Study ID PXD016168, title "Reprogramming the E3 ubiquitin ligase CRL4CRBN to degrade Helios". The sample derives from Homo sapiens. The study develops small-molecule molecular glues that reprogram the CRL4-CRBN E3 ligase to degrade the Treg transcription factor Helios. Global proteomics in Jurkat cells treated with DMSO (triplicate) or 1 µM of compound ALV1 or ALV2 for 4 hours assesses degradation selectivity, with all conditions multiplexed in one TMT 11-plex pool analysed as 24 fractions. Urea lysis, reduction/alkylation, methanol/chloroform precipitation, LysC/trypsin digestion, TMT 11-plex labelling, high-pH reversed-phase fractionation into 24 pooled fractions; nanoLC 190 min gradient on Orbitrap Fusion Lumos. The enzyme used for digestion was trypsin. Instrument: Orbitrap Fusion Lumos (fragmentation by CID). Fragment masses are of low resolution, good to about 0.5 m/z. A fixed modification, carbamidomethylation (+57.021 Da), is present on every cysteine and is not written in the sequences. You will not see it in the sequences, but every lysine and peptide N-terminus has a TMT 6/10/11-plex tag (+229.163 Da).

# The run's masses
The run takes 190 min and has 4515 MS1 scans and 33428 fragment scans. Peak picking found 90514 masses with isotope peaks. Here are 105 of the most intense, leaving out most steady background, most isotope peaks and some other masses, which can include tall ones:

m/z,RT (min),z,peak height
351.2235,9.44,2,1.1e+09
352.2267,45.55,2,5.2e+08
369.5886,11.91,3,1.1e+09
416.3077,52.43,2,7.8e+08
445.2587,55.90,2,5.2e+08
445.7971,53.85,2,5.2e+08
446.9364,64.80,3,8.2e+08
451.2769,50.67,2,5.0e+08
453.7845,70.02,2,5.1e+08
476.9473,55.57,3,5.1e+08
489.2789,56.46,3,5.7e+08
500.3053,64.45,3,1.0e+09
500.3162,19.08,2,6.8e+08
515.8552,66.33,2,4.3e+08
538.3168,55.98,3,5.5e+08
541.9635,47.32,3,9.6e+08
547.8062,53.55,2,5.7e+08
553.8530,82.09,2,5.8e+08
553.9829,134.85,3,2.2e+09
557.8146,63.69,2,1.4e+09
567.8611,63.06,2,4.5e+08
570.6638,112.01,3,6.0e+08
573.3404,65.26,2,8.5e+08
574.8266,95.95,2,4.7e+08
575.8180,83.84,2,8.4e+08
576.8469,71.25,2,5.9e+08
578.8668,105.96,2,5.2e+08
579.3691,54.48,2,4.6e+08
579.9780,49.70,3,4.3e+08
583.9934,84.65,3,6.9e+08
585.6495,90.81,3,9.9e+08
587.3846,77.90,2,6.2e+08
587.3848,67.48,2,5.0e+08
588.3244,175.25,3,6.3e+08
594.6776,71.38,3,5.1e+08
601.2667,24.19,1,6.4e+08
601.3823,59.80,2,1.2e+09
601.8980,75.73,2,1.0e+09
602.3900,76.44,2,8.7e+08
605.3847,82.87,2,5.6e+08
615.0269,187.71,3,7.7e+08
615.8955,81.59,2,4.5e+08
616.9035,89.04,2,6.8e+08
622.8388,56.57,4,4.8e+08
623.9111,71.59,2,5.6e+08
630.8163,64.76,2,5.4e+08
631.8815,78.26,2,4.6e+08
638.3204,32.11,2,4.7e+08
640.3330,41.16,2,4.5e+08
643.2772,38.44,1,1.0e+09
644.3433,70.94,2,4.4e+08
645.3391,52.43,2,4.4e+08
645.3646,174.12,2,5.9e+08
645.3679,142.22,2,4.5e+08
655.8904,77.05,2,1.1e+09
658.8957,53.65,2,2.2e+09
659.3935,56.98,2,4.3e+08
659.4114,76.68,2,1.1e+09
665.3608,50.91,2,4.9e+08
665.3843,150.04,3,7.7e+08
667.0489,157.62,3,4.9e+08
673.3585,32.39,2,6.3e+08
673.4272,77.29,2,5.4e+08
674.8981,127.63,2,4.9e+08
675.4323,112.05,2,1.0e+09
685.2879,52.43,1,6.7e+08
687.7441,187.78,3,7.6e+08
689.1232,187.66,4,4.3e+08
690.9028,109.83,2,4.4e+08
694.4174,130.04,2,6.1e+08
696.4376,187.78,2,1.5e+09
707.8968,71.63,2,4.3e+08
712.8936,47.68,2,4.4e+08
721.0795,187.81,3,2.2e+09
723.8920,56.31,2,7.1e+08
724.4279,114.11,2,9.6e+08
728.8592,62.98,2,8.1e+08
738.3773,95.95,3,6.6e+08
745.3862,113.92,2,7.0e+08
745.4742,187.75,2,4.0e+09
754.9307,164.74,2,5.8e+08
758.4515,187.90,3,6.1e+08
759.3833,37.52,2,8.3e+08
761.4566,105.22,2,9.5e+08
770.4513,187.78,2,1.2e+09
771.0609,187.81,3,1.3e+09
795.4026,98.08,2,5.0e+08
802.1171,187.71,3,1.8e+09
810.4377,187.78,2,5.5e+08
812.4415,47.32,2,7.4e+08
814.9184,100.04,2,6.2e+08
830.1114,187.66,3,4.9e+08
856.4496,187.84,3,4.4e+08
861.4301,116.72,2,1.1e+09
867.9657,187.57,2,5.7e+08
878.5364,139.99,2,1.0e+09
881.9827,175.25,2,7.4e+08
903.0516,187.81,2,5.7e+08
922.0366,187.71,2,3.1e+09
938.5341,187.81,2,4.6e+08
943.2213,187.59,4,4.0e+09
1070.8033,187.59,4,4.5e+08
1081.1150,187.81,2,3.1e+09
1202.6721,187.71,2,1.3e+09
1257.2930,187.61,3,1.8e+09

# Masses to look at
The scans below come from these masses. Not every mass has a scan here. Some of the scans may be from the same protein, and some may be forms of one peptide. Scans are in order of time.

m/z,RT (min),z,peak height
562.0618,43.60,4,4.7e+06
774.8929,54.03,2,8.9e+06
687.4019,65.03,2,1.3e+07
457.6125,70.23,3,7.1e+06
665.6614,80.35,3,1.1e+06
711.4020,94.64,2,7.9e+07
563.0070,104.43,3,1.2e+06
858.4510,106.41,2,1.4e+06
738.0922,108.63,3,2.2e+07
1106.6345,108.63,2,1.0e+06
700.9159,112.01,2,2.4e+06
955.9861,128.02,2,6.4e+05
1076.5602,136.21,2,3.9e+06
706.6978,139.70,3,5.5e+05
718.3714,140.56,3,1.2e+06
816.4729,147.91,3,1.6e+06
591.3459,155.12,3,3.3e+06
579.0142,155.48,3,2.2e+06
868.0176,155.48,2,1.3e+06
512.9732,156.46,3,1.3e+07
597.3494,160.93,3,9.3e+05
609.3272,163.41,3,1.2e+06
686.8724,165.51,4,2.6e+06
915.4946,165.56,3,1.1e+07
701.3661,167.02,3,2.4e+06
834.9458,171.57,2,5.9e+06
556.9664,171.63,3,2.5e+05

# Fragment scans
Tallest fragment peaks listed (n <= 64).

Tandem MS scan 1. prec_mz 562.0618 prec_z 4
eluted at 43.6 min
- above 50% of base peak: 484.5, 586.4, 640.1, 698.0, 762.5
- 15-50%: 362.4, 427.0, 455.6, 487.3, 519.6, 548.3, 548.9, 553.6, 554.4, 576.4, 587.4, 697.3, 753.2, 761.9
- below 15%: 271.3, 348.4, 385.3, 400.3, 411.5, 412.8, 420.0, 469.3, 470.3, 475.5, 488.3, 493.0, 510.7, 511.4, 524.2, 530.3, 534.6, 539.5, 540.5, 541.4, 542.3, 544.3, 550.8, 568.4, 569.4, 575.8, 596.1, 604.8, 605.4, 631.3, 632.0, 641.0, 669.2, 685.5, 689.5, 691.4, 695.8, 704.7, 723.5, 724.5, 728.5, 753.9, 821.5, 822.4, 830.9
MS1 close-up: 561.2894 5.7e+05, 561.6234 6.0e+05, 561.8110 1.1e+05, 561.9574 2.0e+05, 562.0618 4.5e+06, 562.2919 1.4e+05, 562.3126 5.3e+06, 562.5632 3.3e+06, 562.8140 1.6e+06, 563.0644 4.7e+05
Best candidate: AVSVHEDQLQAPAERPLR
Match probability: 99%
Source protein: Capping protein, Arp2/3 and myosin-I linker protein 2 (CARMIL2, Q6F5E8)
What each peak is:
- y11^2, 640.1
- b4, 586.4
- b7^2, 484.5
- b5^2, 362.4
- y9^2, 519.6
- b6^2 or y11^3, 427.0
- y12^2, 697.3
- y14^3, 554.4
- b4 13C, 587.4
- y13^2, 761.9
- b3, 487.3
- b12^2 or y13-H2O^2, 753.2
- y8^2, 455.6
- y10^2, 575.8
- b10^2, 669.2
- b4-H2O, 568.4
- y14^2, 830.9
- y7^2, 420.0
- b9^2, 604.8
- b3-H2O, 469.3
- b3 13C, 488.3
- b4-H2O 13C, 569.4
- y4, 541.4
- b2, 400.3
- y3, 385.3

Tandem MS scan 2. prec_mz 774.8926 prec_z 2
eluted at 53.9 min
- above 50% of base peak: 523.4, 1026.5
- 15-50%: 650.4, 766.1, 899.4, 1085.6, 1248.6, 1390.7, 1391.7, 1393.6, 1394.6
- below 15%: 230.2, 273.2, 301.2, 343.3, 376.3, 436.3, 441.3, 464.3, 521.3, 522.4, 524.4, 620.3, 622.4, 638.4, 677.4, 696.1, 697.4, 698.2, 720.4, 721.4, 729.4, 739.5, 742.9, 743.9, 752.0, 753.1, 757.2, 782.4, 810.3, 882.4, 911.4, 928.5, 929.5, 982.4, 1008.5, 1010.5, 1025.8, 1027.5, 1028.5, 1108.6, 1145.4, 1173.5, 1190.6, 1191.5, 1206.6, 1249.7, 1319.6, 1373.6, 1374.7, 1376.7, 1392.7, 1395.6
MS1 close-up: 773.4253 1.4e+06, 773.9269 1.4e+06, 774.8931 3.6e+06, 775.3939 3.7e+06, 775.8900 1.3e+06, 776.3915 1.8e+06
Best candidate: AYGECTDFK
Match probability: 99%
Source protein: RAS guanyl-releasing protein 1 (RASGRP1, O95267)
What each peak is:
- b7, 1026.5
- y2, 523.4
- y8, 1248.6
- y7, 1085.6
- precursor-H2O^2, 766.1
- b4, 650.4
- y5, 899.4
- b1, 301.2
- b2, 464.3
- b8, 1173.5
- y1, 376.3
- b7 13C, 1027.5
- y4, 739.5
- y3, 638.4
- b3, 521.3
- b5, 810.3
- a2, 436.3
- a1, 273.2
- b6, 911.4
- a4, 622.4
- b7-H2O, 1008.5
- y6-H2O, 1010.5
- y2 13C, 524.4
- y8 13C, 1249.7
- y4-H2O, 721.4

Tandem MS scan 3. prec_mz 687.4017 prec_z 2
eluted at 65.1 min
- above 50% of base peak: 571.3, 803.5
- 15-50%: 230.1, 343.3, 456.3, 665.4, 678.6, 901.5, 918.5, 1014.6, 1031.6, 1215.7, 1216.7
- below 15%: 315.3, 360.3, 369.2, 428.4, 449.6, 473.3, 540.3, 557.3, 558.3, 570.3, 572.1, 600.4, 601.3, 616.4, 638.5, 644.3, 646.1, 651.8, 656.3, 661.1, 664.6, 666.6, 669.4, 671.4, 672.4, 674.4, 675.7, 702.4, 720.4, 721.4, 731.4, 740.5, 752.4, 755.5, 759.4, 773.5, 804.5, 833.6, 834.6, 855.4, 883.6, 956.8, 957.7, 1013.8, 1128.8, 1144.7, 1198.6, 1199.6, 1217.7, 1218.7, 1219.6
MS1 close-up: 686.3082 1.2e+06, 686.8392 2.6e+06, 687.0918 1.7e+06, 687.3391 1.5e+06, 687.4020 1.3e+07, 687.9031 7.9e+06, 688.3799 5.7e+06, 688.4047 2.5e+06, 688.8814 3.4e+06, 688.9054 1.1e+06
Best candidate: LIDTTQINAR
Match probability: 99%
Source protein: RAS guanyl-releasing protein 1 (RASGRP1, O95267)
What each peak is:
- y7, 803.5
- b3, 571.3
- y9, 1031.6
- y8, 918.5
- b1, 343.3
- precursor-H2O^2, 678.6
- b6, 901.5
- b2, 456.3
- b7, 1014.6
- b9, 1199.6
- b8, 1128.8
- a1, 315.3
- b5, 773.5
- y7 13C, 804.5
- y4, 473.3
- y5, 601.3
- y6, 702.4
- b3 13C, 572.1
- a2, 428.4
- b5-H2O, 755.5
- y3, 360.3
- b6-H2O, 883.6

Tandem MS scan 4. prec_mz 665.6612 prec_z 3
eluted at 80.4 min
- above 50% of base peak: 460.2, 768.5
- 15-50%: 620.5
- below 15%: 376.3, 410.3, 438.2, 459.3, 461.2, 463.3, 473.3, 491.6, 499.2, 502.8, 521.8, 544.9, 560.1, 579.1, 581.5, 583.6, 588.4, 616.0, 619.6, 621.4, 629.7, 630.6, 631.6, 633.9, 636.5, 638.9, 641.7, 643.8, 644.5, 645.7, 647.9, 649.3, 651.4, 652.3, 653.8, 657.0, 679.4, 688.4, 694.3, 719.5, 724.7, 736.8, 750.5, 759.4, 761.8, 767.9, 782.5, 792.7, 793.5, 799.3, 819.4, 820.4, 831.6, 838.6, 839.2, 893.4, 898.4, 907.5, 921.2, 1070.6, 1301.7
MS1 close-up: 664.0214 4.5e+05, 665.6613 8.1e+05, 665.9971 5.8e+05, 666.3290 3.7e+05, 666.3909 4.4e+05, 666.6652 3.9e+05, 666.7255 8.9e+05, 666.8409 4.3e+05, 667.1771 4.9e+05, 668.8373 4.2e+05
Best candidate: DDPHACYSTVFD(-h2o)K
Match probability: 85%
Source protein: Albumin (ALB, P02769, Bos taurus), a common contaminant
What each peak is:
- y11^2, 768.5
- b2, 460.2
- y3, 620.5
- b9-H2O^2, 629.7
- b10-H2O^2, 679.4
- y4, 719.5
- b2 13C, 461.2
- y2, 473.3
- y3 13C, 621.4
- b11^2, 761.8
- y11-H2O^2, 759.4
- b8^2, 588.4
- b9^2, 638.9
- b10^2, 688.4
- y5, 820.4
- b6^2, 463.3
- b4, 694.3
- y8^2, 616.0

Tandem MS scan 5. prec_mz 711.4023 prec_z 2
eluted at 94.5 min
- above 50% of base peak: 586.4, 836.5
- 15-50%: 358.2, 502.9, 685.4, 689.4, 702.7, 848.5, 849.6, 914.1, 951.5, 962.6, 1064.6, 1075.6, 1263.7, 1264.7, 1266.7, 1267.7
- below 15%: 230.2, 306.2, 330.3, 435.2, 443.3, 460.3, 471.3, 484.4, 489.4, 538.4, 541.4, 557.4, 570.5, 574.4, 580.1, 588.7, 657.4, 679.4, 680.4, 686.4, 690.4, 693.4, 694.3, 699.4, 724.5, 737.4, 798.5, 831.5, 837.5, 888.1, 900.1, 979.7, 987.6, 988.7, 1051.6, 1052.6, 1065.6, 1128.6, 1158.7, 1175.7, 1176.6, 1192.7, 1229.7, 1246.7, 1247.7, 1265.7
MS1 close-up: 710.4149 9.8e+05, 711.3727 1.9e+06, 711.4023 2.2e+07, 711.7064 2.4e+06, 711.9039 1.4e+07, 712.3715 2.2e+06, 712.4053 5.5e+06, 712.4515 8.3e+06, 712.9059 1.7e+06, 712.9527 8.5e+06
Best candidate: QLDVYNLTAR
Match probability: 99%
Source protein: Kinesin-like protein KIF3A (KIF3A, Q9Y496)
What each peak is:
- y7, 836.5
- b3, 586.4
- b4, 685.4
- y9, 1064.6
- precursor-H2O^2, 702.7
- y8, 951.5
- b1, 358.2
- b6, 962.6
- b7, 1075.6
- b5, 848.5
- y6, 737.4
- b2, 471.3
- a1 or y3-NH3, 330.3
- b8, 1176.6
- b9, 1247.7
- b9-H2O, 1229.7
- y5, 574.4
- y7 13C, 837.5
- b8-H2O, 1158.7
- y5-NH3, 557.4
- a4, 657.4
- b5-NH3, 831.5
- y4, 460.3
- b4 13C, 686.4
- y9 13C, 1065.6

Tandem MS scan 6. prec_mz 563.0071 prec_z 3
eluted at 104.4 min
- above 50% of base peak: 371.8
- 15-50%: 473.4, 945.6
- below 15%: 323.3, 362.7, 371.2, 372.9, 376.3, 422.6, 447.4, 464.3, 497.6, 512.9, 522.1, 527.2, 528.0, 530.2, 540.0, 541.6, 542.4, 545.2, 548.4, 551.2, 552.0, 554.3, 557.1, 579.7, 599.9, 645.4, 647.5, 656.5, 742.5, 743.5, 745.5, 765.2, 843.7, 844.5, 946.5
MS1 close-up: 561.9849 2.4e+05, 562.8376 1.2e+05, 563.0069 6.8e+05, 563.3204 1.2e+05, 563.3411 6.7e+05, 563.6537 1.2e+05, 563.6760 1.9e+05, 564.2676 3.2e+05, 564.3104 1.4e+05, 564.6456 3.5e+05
Best candidate: SLTVDVTPPTAK
Match probability: 99%
Source protein: Golgi reassembly-stacking protein 2 (GORASP2, Q9H8Y8)
What each peak is:
- y5^2, 371.8
- b7, 945.6
- b7^2, 473.4
- y5, 742.5
- y6^2, 422.6
- b7 13C, 946.5
- b8^2, 522.1
- b8-H2O^2, 512.9
- y4, 645.4
- b6, 844.5
- y3, 548.4
- y1, 376.3
- precursor-H2O^3, 557.1
- b7-H2O^2, 464.3
- y4^2, 323.3
- b11^2, 656.5
- y5 13C, 743.5

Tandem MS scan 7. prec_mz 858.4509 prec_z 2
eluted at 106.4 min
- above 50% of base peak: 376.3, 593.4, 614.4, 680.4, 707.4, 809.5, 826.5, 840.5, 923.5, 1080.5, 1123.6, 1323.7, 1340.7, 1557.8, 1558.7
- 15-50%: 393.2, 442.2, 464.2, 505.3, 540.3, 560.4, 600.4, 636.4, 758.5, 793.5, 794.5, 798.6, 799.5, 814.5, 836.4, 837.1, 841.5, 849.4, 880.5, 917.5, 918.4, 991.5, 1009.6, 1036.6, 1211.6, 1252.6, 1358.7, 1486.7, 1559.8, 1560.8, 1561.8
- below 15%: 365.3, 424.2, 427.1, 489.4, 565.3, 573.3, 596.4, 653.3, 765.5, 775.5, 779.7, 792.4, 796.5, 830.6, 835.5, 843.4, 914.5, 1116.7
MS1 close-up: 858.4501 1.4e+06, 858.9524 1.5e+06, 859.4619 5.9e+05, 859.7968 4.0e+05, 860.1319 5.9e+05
Best candidate: YAESLSEAMEK
Match probability: 99%
Source protein: Bridge-like lipid transfer protein family member 3A (BLTP3A, Q6BDS2)
What each peak is:
- y8, 1123.6
- y6, 923.5
- y10, 1323.7
- y4, 707.4
- b3, 593.4
- b4, 680.4
- b10, 1340.7
- y1, 376.3
- b8, 1080.5
- b5, 793.5
- b7, 1009.6
- precursor-H2O^2, 849.4
- y9, 1252.6
- y3, 636.4
- y7, 1036.6
- b5 13C, 794.5
- b2, 464.2
- b1, 393.2
- y5, 836.4
- y2, 505.3
- b9, 1211.6
- b6, 880.5
- b7-H2O, 991.5
- b5-H2O, 775.5
- a3, 565.3
- a5, 765.5
- y10-H2O^2, 653.3
- a1, 365.3

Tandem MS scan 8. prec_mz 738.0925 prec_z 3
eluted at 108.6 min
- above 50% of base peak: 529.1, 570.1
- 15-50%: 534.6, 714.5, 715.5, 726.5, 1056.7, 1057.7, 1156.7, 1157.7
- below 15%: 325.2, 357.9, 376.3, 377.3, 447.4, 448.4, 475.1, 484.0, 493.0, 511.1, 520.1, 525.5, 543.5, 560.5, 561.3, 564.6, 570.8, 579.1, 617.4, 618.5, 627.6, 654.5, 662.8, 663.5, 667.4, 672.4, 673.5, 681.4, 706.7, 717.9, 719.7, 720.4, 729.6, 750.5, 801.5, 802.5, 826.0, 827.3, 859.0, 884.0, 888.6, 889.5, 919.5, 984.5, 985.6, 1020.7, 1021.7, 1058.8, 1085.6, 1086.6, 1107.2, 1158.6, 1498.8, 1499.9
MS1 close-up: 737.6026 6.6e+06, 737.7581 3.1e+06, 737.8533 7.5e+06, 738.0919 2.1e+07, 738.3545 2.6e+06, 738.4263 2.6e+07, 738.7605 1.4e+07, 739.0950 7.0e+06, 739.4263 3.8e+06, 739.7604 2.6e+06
Best candidate: VTLEGPSATAPASSPGLAK
Match probability: 99%
Source protein: Coiled-coil and C2 domain-containing protein 1A (CC2D1A, Q6P1N0)
What each peak is:
- b10-H2O^2, 570.1
- y9^2, 529.1
- y5, 714.5
- b9-H2O^2, 534.6
- y9, 1056.7
- b10, 1156.7
- y5 13C, 715.5
- b17^2, 884.0
- y2, 447.4
- b10^2, 579.1
- b9^2 or b3, 543.5
- y5^2, 357.9
- y1, 376.3
- y6, 801.5
- b3-H2O, 525.5
- y10^2, 564.6
- b12^2, 662.8
- y6 13C, 802.5
- b4, 672.4
- b9, 1085.6
- y7, 888.6
- y4, 617.4
- b11^2, 627.6
- b8, 984.5
- b9 13C, 1086.6
- b5, 729.6
- y1 13C, 377.3
- y3, 560.5
- y7 13C, 889.5
- b4 13C, 673.5
- b14, 1498.8
- b8 13C, 985.6

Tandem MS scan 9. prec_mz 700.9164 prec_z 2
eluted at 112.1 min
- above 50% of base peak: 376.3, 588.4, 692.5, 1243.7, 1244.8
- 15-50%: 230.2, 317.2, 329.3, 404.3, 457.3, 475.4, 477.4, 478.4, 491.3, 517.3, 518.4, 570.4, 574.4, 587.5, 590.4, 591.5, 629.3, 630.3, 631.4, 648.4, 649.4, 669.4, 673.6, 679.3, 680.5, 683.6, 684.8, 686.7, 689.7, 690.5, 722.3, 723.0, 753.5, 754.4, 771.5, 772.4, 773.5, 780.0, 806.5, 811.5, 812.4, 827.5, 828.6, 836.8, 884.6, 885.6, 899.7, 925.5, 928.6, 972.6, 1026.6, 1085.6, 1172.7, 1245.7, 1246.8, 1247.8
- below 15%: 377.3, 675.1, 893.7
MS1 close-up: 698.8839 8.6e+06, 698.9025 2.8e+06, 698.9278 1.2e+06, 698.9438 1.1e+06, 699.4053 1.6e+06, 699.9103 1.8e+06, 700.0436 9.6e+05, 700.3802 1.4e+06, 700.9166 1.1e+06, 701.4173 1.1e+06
Best candidate: SSIMYLTK
Match probability: 99%
Source protein: RNA polymerase I-specific transcription initiation factor RRN3 (RRN3, Q9NYV6) (or a close relative)
What each peak is:
- y1 or a2, 376.3
- y5, 884.6
- y3, 590.4
- y2, 477.4
- b4, 648.4
- b3, 517.3
- y4, 753.5
- b1, 317.2
- b5, 811.5
- b2, 404.3

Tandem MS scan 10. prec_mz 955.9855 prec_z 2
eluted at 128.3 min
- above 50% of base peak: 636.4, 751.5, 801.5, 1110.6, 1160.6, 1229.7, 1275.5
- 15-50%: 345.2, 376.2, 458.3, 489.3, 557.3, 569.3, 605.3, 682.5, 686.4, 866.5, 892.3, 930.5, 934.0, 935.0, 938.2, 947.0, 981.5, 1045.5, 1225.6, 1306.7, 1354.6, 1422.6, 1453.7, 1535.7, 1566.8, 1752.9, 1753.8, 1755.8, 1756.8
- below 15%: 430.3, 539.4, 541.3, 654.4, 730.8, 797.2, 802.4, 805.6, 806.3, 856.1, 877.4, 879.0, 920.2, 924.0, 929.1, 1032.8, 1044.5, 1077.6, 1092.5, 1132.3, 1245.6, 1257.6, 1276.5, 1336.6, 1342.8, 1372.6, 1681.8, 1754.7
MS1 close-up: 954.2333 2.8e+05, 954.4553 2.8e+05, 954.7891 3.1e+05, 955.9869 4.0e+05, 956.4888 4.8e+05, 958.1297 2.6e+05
Best candidate: DIVEDEDDDFLK
Match probability: 99%
Source protein: RNA polymerase I-specific transcription initiation factor RRN3 (RRN3, Q9NYV6)
What each peak is:
- b9, 1275.5
- b5, 801.5
- y3, 636.4
- y7, 1110.6
- y4, 751.5
- b8, 1160.6
- y5, 866.5
- b7, 1045.5
- y8, 1225.6
- y1, 376.2
- y10, 1453.7
- y9, 1354.6
- b11, 1535.7
- b3, 557.3
- y6, 981.5
- b1, 345.2
- y11, 1566.8
- b6, 930.5
- b2, 458.3
- b10, 1422.6
- b4, 686.4
- y2, 489.3
- precursor-H2O^2, 947.0
- b9 13C, 1276.5
- a2, 430.3
- y7-H2O, 1092.5
- b3-H2O, 539.4
- y9-H2O, 1336.6
- b9-H2O, 1257.6
- b5 13C, 802.4

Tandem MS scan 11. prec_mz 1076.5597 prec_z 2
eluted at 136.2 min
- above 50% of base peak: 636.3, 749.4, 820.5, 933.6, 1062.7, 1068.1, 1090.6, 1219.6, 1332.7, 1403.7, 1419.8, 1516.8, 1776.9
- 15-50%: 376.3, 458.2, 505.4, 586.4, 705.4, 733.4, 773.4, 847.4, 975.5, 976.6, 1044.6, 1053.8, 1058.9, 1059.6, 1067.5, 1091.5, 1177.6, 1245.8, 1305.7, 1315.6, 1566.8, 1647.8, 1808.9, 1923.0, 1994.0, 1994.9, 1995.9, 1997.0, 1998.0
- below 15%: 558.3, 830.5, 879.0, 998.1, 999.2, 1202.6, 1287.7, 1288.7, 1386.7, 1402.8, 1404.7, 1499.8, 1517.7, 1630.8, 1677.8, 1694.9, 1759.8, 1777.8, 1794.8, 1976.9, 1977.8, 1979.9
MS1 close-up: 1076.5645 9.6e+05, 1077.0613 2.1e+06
Best candidate: NNQFNQDELALMEK
Match probability: 99%
Source protein: Tumor necrosis factor alpha-induced protein 8 (TNFAIP8, O95379)
What each peak is:
- b7, 1090.6
- y7, 1062.7
- b10, 1403.7
- b11, 1516.8
- y4, 749.4
- y10, 1419.8
- y3, 636.3
- b9, 1332.7
- y5, 820.5
- b8, 1219.6
- b13, 1776.9
- y6, 933.6
- y11, 1566.8
- y8, 1177.6
- b5, 847.4
- b3, 586.4
- b6, 975.5
- b4, 733.4
- b12, 1647.8
- y1, 376.3
- y2, 505.4
- y9, 1305.7
- b7 13C, 1091.5
- b2, 458.2
- y13, 1808.9
- a4, 705.4
- b6 13C, 976.6
- b9-NH3, 1315.6
- precursor-H2O^2, 1067.5
- y9-NH3, 1288.7
- b10-NH3, 1386.7
- y12, 1694.9
- b13-NH3, 1759.8
- b13 13C, 1777.8
- y10-NH3, 1402.8
- y12-NH3, 1677.8
- b5-NH3, 830.5
- b10 13C, 1404.7
- b8-NH3, 1202.6
- b12-NH3, 1630.8
- a3, 558.3
- b11-NH3, 1499.8
- y9-H2O, 1287.7
- b11 13C, 1517.7

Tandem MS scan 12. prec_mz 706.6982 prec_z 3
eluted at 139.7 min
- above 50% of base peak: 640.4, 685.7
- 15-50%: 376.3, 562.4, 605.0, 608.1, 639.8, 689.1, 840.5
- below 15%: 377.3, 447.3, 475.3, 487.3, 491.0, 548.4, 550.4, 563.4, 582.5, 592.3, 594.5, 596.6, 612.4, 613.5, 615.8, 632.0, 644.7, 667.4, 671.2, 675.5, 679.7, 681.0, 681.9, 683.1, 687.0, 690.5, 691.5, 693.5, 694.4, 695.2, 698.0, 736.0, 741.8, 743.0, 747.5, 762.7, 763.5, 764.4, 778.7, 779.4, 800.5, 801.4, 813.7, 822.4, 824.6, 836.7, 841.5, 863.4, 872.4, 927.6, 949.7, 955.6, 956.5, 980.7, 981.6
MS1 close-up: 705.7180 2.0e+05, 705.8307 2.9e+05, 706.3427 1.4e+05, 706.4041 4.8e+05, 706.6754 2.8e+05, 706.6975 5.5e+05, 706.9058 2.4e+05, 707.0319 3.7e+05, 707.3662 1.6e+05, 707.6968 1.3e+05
Best candidate: RDEWM(ox)TVDFMSVK
Match probability: 99%
Source protein: CWF19-like protein 2 (CWF19L2, Q2TBE0)
What each peak is:
- y5, 840.5
- b8^2, 639.8
- y1, 376.3
- y3, 562.4
- b12^2, 872.4
- y4, 693.5
- y5 13C, 841.5
- b3-H2O, 612.4
- b7^2, 582.5
- y2, 475.3
- y6, 955.6
- y4 13C, 694.4
- y1 13C, 377.3

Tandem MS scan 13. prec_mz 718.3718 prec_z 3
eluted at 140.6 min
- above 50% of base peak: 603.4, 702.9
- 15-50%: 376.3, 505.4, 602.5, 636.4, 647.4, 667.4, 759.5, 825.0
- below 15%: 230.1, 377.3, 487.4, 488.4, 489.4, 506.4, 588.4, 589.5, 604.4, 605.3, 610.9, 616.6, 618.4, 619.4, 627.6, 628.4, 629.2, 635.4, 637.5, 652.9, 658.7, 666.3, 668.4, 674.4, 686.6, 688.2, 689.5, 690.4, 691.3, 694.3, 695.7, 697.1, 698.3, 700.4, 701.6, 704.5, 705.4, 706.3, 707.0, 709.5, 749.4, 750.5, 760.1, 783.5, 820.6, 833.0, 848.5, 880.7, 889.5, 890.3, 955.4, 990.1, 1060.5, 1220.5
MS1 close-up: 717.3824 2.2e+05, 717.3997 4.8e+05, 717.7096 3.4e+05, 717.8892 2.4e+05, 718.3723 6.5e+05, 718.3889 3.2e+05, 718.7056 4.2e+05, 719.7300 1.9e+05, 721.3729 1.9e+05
Best candidate: N(deam)NQFNQDELALMEK
Match probability: 35%
Next best: NN(deam)QFNQDELALMEK, probability 30%; NNQFN(deam)QDELALMEK, probability 20%; NNQ(deam)FNQDELALMEK, probability 5%
Source protein: Tumor necrosis factor alpha-induced protein 8 (TNFAIP8, O95379)
What each peak is (top candidate):
- b10^2, 702.9
- b11^2, 759.5
- y2, 505.4
- b12^2, 825.0
- y1, 376.3
- y3, 636.4
- b9^2, 667.4
- b13^2, 889.5
- y4, 749.4
- b8^2, 610.9
- y1 13C, 377.3
- y2 13C, 506.4
- y5, 820.6
- y2-H2O, 487.4
- y3-H2O, 618.4
- y8^2, 589.5
- b8, 1220.5
- b5, 848.5
- y3 13C, 637.5

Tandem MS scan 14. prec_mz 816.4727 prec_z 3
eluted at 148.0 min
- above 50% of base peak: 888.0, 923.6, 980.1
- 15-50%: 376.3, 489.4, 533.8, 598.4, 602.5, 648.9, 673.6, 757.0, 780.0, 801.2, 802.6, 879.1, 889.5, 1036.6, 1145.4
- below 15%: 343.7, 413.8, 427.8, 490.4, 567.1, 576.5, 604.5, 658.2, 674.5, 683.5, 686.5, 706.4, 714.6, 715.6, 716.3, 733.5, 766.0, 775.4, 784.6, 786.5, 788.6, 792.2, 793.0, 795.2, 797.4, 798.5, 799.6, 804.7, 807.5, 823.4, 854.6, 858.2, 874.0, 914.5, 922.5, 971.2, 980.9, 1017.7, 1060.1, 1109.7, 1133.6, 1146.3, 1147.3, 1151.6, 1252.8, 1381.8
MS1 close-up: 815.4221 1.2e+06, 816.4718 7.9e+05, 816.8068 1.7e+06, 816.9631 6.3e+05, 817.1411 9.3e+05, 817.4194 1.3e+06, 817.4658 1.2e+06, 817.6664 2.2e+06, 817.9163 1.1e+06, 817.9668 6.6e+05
Best candidate: VKPAPDETS(fo)FSEALLK
Match probability: 90%
Source protein: Interleukin enhancer-binding factor 2 (ILF2, Q12905)
What each peak is:
- b13^2, 923.6
- b12^2, 888.0
- b14^2, 980.1
- b6^2, 533.8
- y2, 489.4
- y7 or b15^2, 1036.6
- y3, 602.5
- y4, 673.6
- y1, 376.3
- y6, 889.5
- b10^2, 780.0
- b12-H2O^2, 879.1
- y5, 802.6
- b7^2, 598.4
- b8^2, 648.9
- b2, 686.5
- b9^2, 706.4
- y10, 1381.8
- b4^2, 427.8
- b4, 854.6
- y15^2, 1060.1
- y5-H2O, 784.6
- b11^2, 823.4
- b14-H2O^2, 971.2
- y4 13C, 674.5
- y8, 1151.6
- y9, 1252.8
- y12^2, 797.4
- b13-H2O^2, 914.5
- y8^2, 576.5
- y2 13C, 490.4

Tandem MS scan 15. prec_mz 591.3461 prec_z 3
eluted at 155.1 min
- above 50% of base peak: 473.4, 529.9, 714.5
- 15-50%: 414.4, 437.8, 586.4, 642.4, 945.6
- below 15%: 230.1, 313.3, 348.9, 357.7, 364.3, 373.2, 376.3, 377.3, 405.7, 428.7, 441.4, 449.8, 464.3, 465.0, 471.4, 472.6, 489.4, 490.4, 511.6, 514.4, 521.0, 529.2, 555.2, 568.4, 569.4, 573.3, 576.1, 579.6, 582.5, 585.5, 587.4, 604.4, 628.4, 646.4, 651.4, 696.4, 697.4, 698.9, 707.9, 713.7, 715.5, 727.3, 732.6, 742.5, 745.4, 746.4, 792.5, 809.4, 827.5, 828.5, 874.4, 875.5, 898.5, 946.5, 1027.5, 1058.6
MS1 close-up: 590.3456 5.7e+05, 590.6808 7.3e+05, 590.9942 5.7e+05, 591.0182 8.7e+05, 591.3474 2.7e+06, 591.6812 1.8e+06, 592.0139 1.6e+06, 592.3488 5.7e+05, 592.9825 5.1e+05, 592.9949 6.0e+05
Best candidate: DLSTVEALQN(-nh3)LK
Match probability: 75%
Source protein: Acidic leucine-rich nuclear phosphoprotein 32 family member E (ANP32E, Q9BTT0), if the peptide is right
What each peak is:
- b7^2, 473.4
- y4, 714.5
- b8^2, 529.9
- b7, 945.6
- b6^2, 437.8
- y3, 586.4
- b10^2, 642.4
- y5^2, 414.4
- b6, 874.4
- y1, 376.3
- y2, 489.4
- b11^2, 698.9
- y6^2, 449.8
- b5, 745.4
- y5, 827.5
- y4 13C, 715.5
- y4^2, 357.7
- y4-NH3, 697.4
- b8, 1058.6
- b8-H2O^2, 521.0
- b7 13C, 946.5
- b4, 646.4
- b7-H2O^2, 464.3
- b4-H2O, 628.4
- y6, 898.5
- y2-H2O, 471.4
- y7^2, 514.4
- y3-NH3, 569.4
- y3-H2O, 568.4
- b6 13C, 875.5
- y5 13C, 828.5
- y4-H2O, 696.4
- y1 13C, 377.3
- y3 13C, 587.4
- b5 13C, 746.4
- y2 13C, 490.4

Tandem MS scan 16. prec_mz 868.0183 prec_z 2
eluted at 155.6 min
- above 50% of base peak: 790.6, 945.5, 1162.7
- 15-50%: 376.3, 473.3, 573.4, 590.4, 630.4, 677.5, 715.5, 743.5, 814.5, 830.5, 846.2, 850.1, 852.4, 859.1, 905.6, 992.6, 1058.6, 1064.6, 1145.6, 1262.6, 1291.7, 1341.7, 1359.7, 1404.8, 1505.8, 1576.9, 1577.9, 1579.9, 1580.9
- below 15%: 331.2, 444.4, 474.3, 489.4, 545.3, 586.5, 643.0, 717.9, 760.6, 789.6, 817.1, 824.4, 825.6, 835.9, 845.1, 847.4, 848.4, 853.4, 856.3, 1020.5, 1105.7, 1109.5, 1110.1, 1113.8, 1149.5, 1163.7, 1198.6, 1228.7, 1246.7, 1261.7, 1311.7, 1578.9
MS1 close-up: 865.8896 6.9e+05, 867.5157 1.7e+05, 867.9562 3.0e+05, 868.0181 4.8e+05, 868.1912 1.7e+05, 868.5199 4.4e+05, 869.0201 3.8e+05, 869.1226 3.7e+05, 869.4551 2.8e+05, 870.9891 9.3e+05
Best candidate: TLEGLSDLSTIK
Match probability: 99%
Source protein: E3 SUMO-protein ligase PIAS2 (PIAS2, O75928)
What each peak is:
- b7, 945.5
- y5, 790.6
- y9, 1162.7
- b3, 573.4
- y1, 376.3
- precursor-H2O^2, 859.1
- y7, 992.6
- b5, 743.5
- y4, 677.5
- b8, 1058.6
- y10, 1291.7
- b11-H2O, 1341.7
- a5, 715.5
- y11, 1404.8
- b6, 830.5
- y3, 590.4
- y6, 905.6
- b11, 1359.7
- b4, 630.4
- b9, 1145.6
- b10-H2O, 1228.7
- y2, 489.4
- b1, 331.2
- b2, 444.4
- y8, 1105.7
- a3, 545.3
- b10, 1246.7
- y9 13C, 1163.7

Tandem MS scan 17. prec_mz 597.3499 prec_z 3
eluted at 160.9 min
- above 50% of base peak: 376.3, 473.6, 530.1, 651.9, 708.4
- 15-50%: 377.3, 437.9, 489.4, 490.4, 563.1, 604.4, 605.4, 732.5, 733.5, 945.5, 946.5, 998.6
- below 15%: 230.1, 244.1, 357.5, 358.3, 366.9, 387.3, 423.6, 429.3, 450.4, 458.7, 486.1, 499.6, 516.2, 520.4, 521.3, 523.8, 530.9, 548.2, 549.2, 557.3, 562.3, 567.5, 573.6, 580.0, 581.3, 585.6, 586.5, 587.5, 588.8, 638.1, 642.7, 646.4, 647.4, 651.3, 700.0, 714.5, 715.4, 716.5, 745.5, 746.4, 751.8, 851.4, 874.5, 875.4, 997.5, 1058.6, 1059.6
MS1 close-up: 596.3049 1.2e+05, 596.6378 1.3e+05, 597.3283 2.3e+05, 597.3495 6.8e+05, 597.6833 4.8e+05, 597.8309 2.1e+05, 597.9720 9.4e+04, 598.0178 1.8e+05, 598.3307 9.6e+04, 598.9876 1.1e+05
Best candidate: DLSTVEALQN(deam)LK
Match probability: 98%
Source protein: Acidic leucine-rich nuclear phosphoprotein 32 family member E (ANP32E, Q9BTT0)
What each peak is:
- b8^2, 530.1
- b7^2, 473.6
- y1, 376.3
- b11^2, 708.4
- y2, 489.4
- y3, 604.4
- y4, 732.5
- b6^2, 437.9
- b7, 945.5
- y2 13C, 490.4
- y1 13C, 377.3
- b10^2, 651.3
- b4, 646.4
- y4^2, 366.9
- b8, 1058.6
- b5, 745.5
- b6, 874.5

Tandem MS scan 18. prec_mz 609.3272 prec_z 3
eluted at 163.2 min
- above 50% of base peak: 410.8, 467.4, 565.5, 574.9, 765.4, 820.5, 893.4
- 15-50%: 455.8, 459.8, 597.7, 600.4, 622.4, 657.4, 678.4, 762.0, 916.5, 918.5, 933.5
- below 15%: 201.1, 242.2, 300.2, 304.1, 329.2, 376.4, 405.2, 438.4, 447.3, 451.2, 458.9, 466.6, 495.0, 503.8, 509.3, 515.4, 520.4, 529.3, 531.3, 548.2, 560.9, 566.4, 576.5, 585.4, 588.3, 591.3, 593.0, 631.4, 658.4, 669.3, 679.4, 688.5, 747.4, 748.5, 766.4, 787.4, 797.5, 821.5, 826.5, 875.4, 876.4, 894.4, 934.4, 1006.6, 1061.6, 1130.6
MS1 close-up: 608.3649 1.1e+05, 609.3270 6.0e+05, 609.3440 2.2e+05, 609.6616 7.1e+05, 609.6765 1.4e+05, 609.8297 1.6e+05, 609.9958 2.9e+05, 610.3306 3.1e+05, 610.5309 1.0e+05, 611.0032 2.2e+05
Best candidate: EGLQYLQSLNFER
Match probability: 99%
Source protein: RNA polymerase I-specific transcription initiation factor RRN3 (RRN3, Q9NYV6)
What each peak is:
- b6^2, 467.4
- b5, 820.5
- b5^2, 410.8
- b8^2, 574.9
- y7, 893.4
- y6, 765.4
- b4, 657.4
- y5, 678.4
- b11^2, 762.0
- b9-H2O^2, 622.4
- b6, 933.5
- b6-NH3, 916.5
- y3, 451.2
- y7-H2O, 875.4
- y8^2, 503.8
- y9^2, 585.4
- y7^2, 447.3
- y7-H2O^2, 438.4
- b5 13C, 821.5
- y7 13C, 894.4
- b7^2, 531.3
- y9-H2O^2, 576.5
- b12^2, 826.5
- b4 13C, 658.4
- y2, 304.1
- b10^2, 688.5
- b3, 529.3
- y6-NH3, 748.5
- b9^2, 631.4
- y6 13C, 766.4
- b7, 1061.6
- y8, 1006.6
- b8-H2O, 1130.6
- y4-NH3, 548.2
- y6-H2O, 747.4
- b6 13C, 934.4

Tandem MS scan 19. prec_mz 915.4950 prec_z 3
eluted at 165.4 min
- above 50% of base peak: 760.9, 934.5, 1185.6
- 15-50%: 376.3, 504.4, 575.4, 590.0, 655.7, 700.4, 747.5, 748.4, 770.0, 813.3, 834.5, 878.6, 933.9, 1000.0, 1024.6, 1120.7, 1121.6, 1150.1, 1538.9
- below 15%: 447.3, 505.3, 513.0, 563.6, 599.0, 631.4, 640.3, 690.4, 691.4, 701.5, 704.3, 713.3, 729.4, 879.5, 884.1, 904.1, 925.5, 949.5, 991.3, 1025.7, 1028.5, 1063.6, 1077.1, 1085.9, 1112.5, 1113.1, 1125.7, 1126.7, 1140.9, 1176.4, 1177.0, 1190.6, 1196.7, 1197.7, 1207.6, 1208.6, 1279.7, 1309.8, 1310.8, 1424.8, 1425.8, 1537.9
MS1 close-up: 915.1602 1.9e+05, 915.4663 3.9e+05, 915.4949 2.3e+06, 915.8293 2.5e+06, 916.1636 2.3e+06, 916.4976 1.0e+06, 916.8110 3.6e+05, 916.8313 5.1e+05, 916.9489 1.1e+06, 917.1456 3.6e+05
Best candidate: ALATNPNLTALDISGNAMGDAGAK
Match probability: 99%
Source protein: Capping protein, Arp2/3 and myosin-I linker protein 2 (CARMIL2, Q6F5E8)
What each peak is:
- b23^2, 1185.6
- b13-H2O^2 or b13-NH3^2, 760.9
- y6, 747.5
- y3, 504.4
- b17^2, 933.9
- y1, 376.3
- y7, 878.6
- b5, 700.4
- b14^2, 813.3
- y10, 1120.7
- b8, 1024.6
- b18^2, 1000.0
- y4, 575.4
- y6 13C, 748.4
- y2, 447.3
- y7 13C, 879.5
- b13, 1537.9
- y5, 690.4
- b11, 1309.8
- b8 13C, 1025.7
- b11 13C, 1310.8
- b12^2, 713.3
- y11, 1207.6
- b5 13C, 701.5
- b9, 1125.7
- y11 13C, 1208.6
- b19^2, 1028.5
- b20^2, 1085.9
- y3 13C, 505.3
- y5 13C, 691.4
- y6-H2O, 729.4
- b10^2, 599.0
- b12, 1424.8
- y9, 1063.6
- y8, 949.5
- b10, 1196.7
- b12 13C, 1425.8
- b9 13C, 1126.7
- y11-NH3, 1190.6
- b8^2, 513.0
- b23-H2O^2, 1176.4

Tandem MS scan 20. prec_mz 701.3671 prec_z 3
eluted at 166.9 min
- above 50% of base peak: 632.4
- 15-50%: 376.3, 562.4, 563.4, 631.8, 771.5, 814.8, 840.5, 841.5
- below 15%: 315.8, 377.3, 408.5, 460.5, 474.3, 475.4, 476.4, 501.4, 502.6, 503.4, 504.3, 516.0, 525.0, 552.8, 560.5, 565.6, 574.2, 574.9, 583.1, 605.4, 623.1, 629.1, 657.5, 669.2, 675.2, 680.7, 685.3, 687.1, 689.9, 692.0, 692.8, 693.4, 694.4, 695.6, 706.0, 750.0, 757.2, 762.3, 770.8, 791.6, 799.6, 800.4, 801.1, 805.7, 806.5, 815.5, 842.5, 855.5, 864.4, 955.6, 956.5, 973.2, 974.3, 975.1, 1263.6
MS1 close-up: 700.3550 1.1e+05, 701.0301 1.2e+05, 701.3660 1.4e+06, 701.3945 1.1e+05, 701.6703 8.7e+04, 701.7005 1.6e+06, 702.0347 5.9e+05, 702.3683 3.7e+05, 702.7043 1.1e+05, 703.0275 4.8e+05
Against scan 12, the neutral mass is about 15.99 Da lighter. Shared peaks include scan 12's y1, y2, y3, y4, y5 and y6. Shifted by that mass, divided by the ion's charge: that scan's b7^2 to 574.2, b8^2 to 631.8, b12^2 to 864.4.
Best candidate: RDEWMTVDFMSVK
Match probability: 99%
Source protein: CWF19-like protein 2 (CWF19L2, Q2TBE0)
What each peak is:
- b8^2, 631.8
- y3, 562.4
- y5, 840.5
- y1, 376.3
- b11^2, 814.8
- y3 13C, 563.4
- y2, 475.4
- b11-H2O^2 or b11-NH3^2, 805.7
- y4, 693.4
- b12^2, 864.4
- b6^2, 525.0
- y6, 955.6
- b10^2, 770.8
- b7^2, 574.2
- y6 13C, 956.5
- y4 13C, 694.4
- y2 13C, 476.4
- b5^2, 474.3
- y1 13C, 377.3
- b2, 501.4
- b3^2, 315.8

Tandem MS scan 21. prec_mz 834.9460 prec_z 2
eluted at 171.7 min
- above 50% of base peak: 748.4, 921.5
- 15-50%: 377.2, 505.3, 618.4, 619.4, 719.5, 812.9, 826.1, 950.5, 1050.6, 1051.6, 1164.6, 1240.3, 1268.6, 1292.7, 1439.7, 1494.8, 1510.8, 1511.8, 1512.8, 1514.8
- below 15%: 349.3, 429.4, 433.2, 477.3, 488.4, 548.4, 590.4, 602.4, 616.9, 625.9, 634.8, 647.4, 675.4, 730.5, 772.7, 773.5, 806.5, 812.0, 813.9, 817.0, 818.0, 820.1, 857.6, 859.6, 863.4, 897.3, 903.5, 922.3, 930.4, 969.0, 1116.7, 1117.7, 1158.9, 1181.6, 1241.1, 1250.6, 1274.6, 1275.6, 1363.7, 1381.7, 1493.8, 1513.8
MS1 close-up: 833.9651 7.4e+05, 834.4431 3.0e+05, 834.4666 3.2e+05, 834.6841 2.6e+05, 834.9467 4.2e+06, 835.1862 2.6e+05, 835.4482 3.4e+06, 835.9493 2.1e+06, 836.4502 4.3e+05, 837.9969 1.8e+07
Best candidate: FQLTSDEMSLLR
Match probability: 99%
Source protein: Conserved oligomeric Golgi complex subunit 6 (COG6, Q9Y2V7)
What each peak is:
- y6, 748.4
- b6, 921.5
- y9, 1051.6
- b7, 1050.6
- precursor-H2O^2, 826.1
- b2, 505.3
- y5, 619.4
- y10, 1164.6
- y11, 1292.7
- b3, 618.4
- b11, 1494.8
- b1, 377.2
- b4, 719.5
- y8, 950.5
- b9, 1268.6
- b10, 1381.7
- b9-H2O, 1250.6
- b10-H2O, 1363.7
- y11-NH3, 1275.6
- y7, 863.4
- a1, 349.3
- b8, 1181.6
- y6-H2O, 730.5
- b5, 806.5
- a3, 590.4
- a2, 477.3
- y11-H2O, 1274.6
- b6-H2O, 903.5
- y5-NH3, 602.4

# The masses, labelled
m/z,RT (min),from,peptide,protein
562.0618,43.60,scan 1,AVSVHEDQLQAPAERPLR,CARMIL2
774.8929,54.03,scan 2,AYGECTDFK,RASGRP1
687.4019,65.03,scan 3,LIDTTQINAR,RASGRP1
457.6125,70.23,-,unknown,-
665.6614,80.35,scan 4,DDPHACYSTVFD(-h2o)K,"ALB of Bos taurus, a contaminant"
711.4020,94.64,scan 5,QLDVYNLTAR,KIF3A
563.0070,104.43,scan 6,SLTVDVTPPTAK,GORASP2
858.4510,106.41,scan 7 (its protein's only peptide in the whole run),YAESLSEAMEK,BLTP3A (rests on one peptide)
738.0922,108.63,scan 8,VTLEGPSATAPASSPGLAK,CC2D1A
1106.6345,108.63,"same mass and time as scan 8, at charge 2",VTLEGPSATAPASSPGLAK,CC2D1A
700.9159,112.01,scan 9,SSIMYLTK,RRN3 (or a close relative)
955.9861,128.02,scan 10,DIVEDEDDDFLK,RRN3
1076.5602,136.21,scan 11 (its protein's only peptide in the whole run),NNQFNQDELALMEK,TNFAIP8 (rests on one peptide)
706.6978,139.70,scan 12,RDEWM(ox)TVDFMSVK,CWF19L2
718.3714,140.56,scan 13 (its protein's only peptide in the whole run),N(deam)NQFNQDELALMEK (site uncertain),TNFAIP8 (rests on one peptide)
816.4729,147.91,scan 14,VKPAPDETS(fo)FSEALLK,ILF2
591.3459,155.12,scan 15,DLSTVEALQN(-nh3)LK (uncertain),"ANP32E, if the peptide is right"
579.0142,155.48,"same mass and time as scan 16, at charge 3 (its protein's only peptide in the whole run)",TLEGLSDLSTIK,PIAS2 (rests on one peptide)
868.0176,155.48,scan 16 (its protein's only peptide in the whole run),TLEGLSDLSTIK,PIAS2 (rests on one peptide)
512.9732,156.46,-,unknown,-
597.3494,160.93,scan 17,DLSTVEALQN(deam)LK,ANP32E
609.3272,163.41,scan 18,EGLQYLQSLNFER,RRN3
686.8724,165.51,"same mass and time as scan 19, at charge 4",ALATNPNLTALDISGNAMGDAGAK,CARMIL2
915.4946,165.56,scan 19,ALATNPNLTALDISGNAMGDAGAK,CARMIL2
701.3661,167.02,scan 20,RDEWMTVDFMSVK,CWF19L2
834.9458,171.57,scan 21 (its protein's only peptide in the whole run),FQLTSDEMSLLR,COG6 (rests on one peptide)
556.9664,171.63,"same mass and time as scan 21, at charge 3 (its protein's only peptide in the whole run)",FQLTSDEMSLLR,COG6 (rests on one peptide)

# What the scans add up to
- Scans 1 and 19: 2 peptides of Capping protein, Arp2/3 and myosin-I linker protein 2 (CARMIL2, Q6F5E8). These scans cover residues 604-627 and 1360-1377 of its 1435 residues.
- Scans 2 and 3: 2 peptides of RAS guanyl-releasing protein 1 (RASGRP1, O95267). These scans cover residues 168-177 and 343-351 of its 797 residues.
- Scans 9, 10 and 18: 3 peptides of RNA polymerase I-specific transcription initiation factor RRN3 (RRN3, Q9NYV6). These scans cover residues 97-104, 481-493 and 599-610 of its 651 residues. 1 of the peptides could also come from a close relative.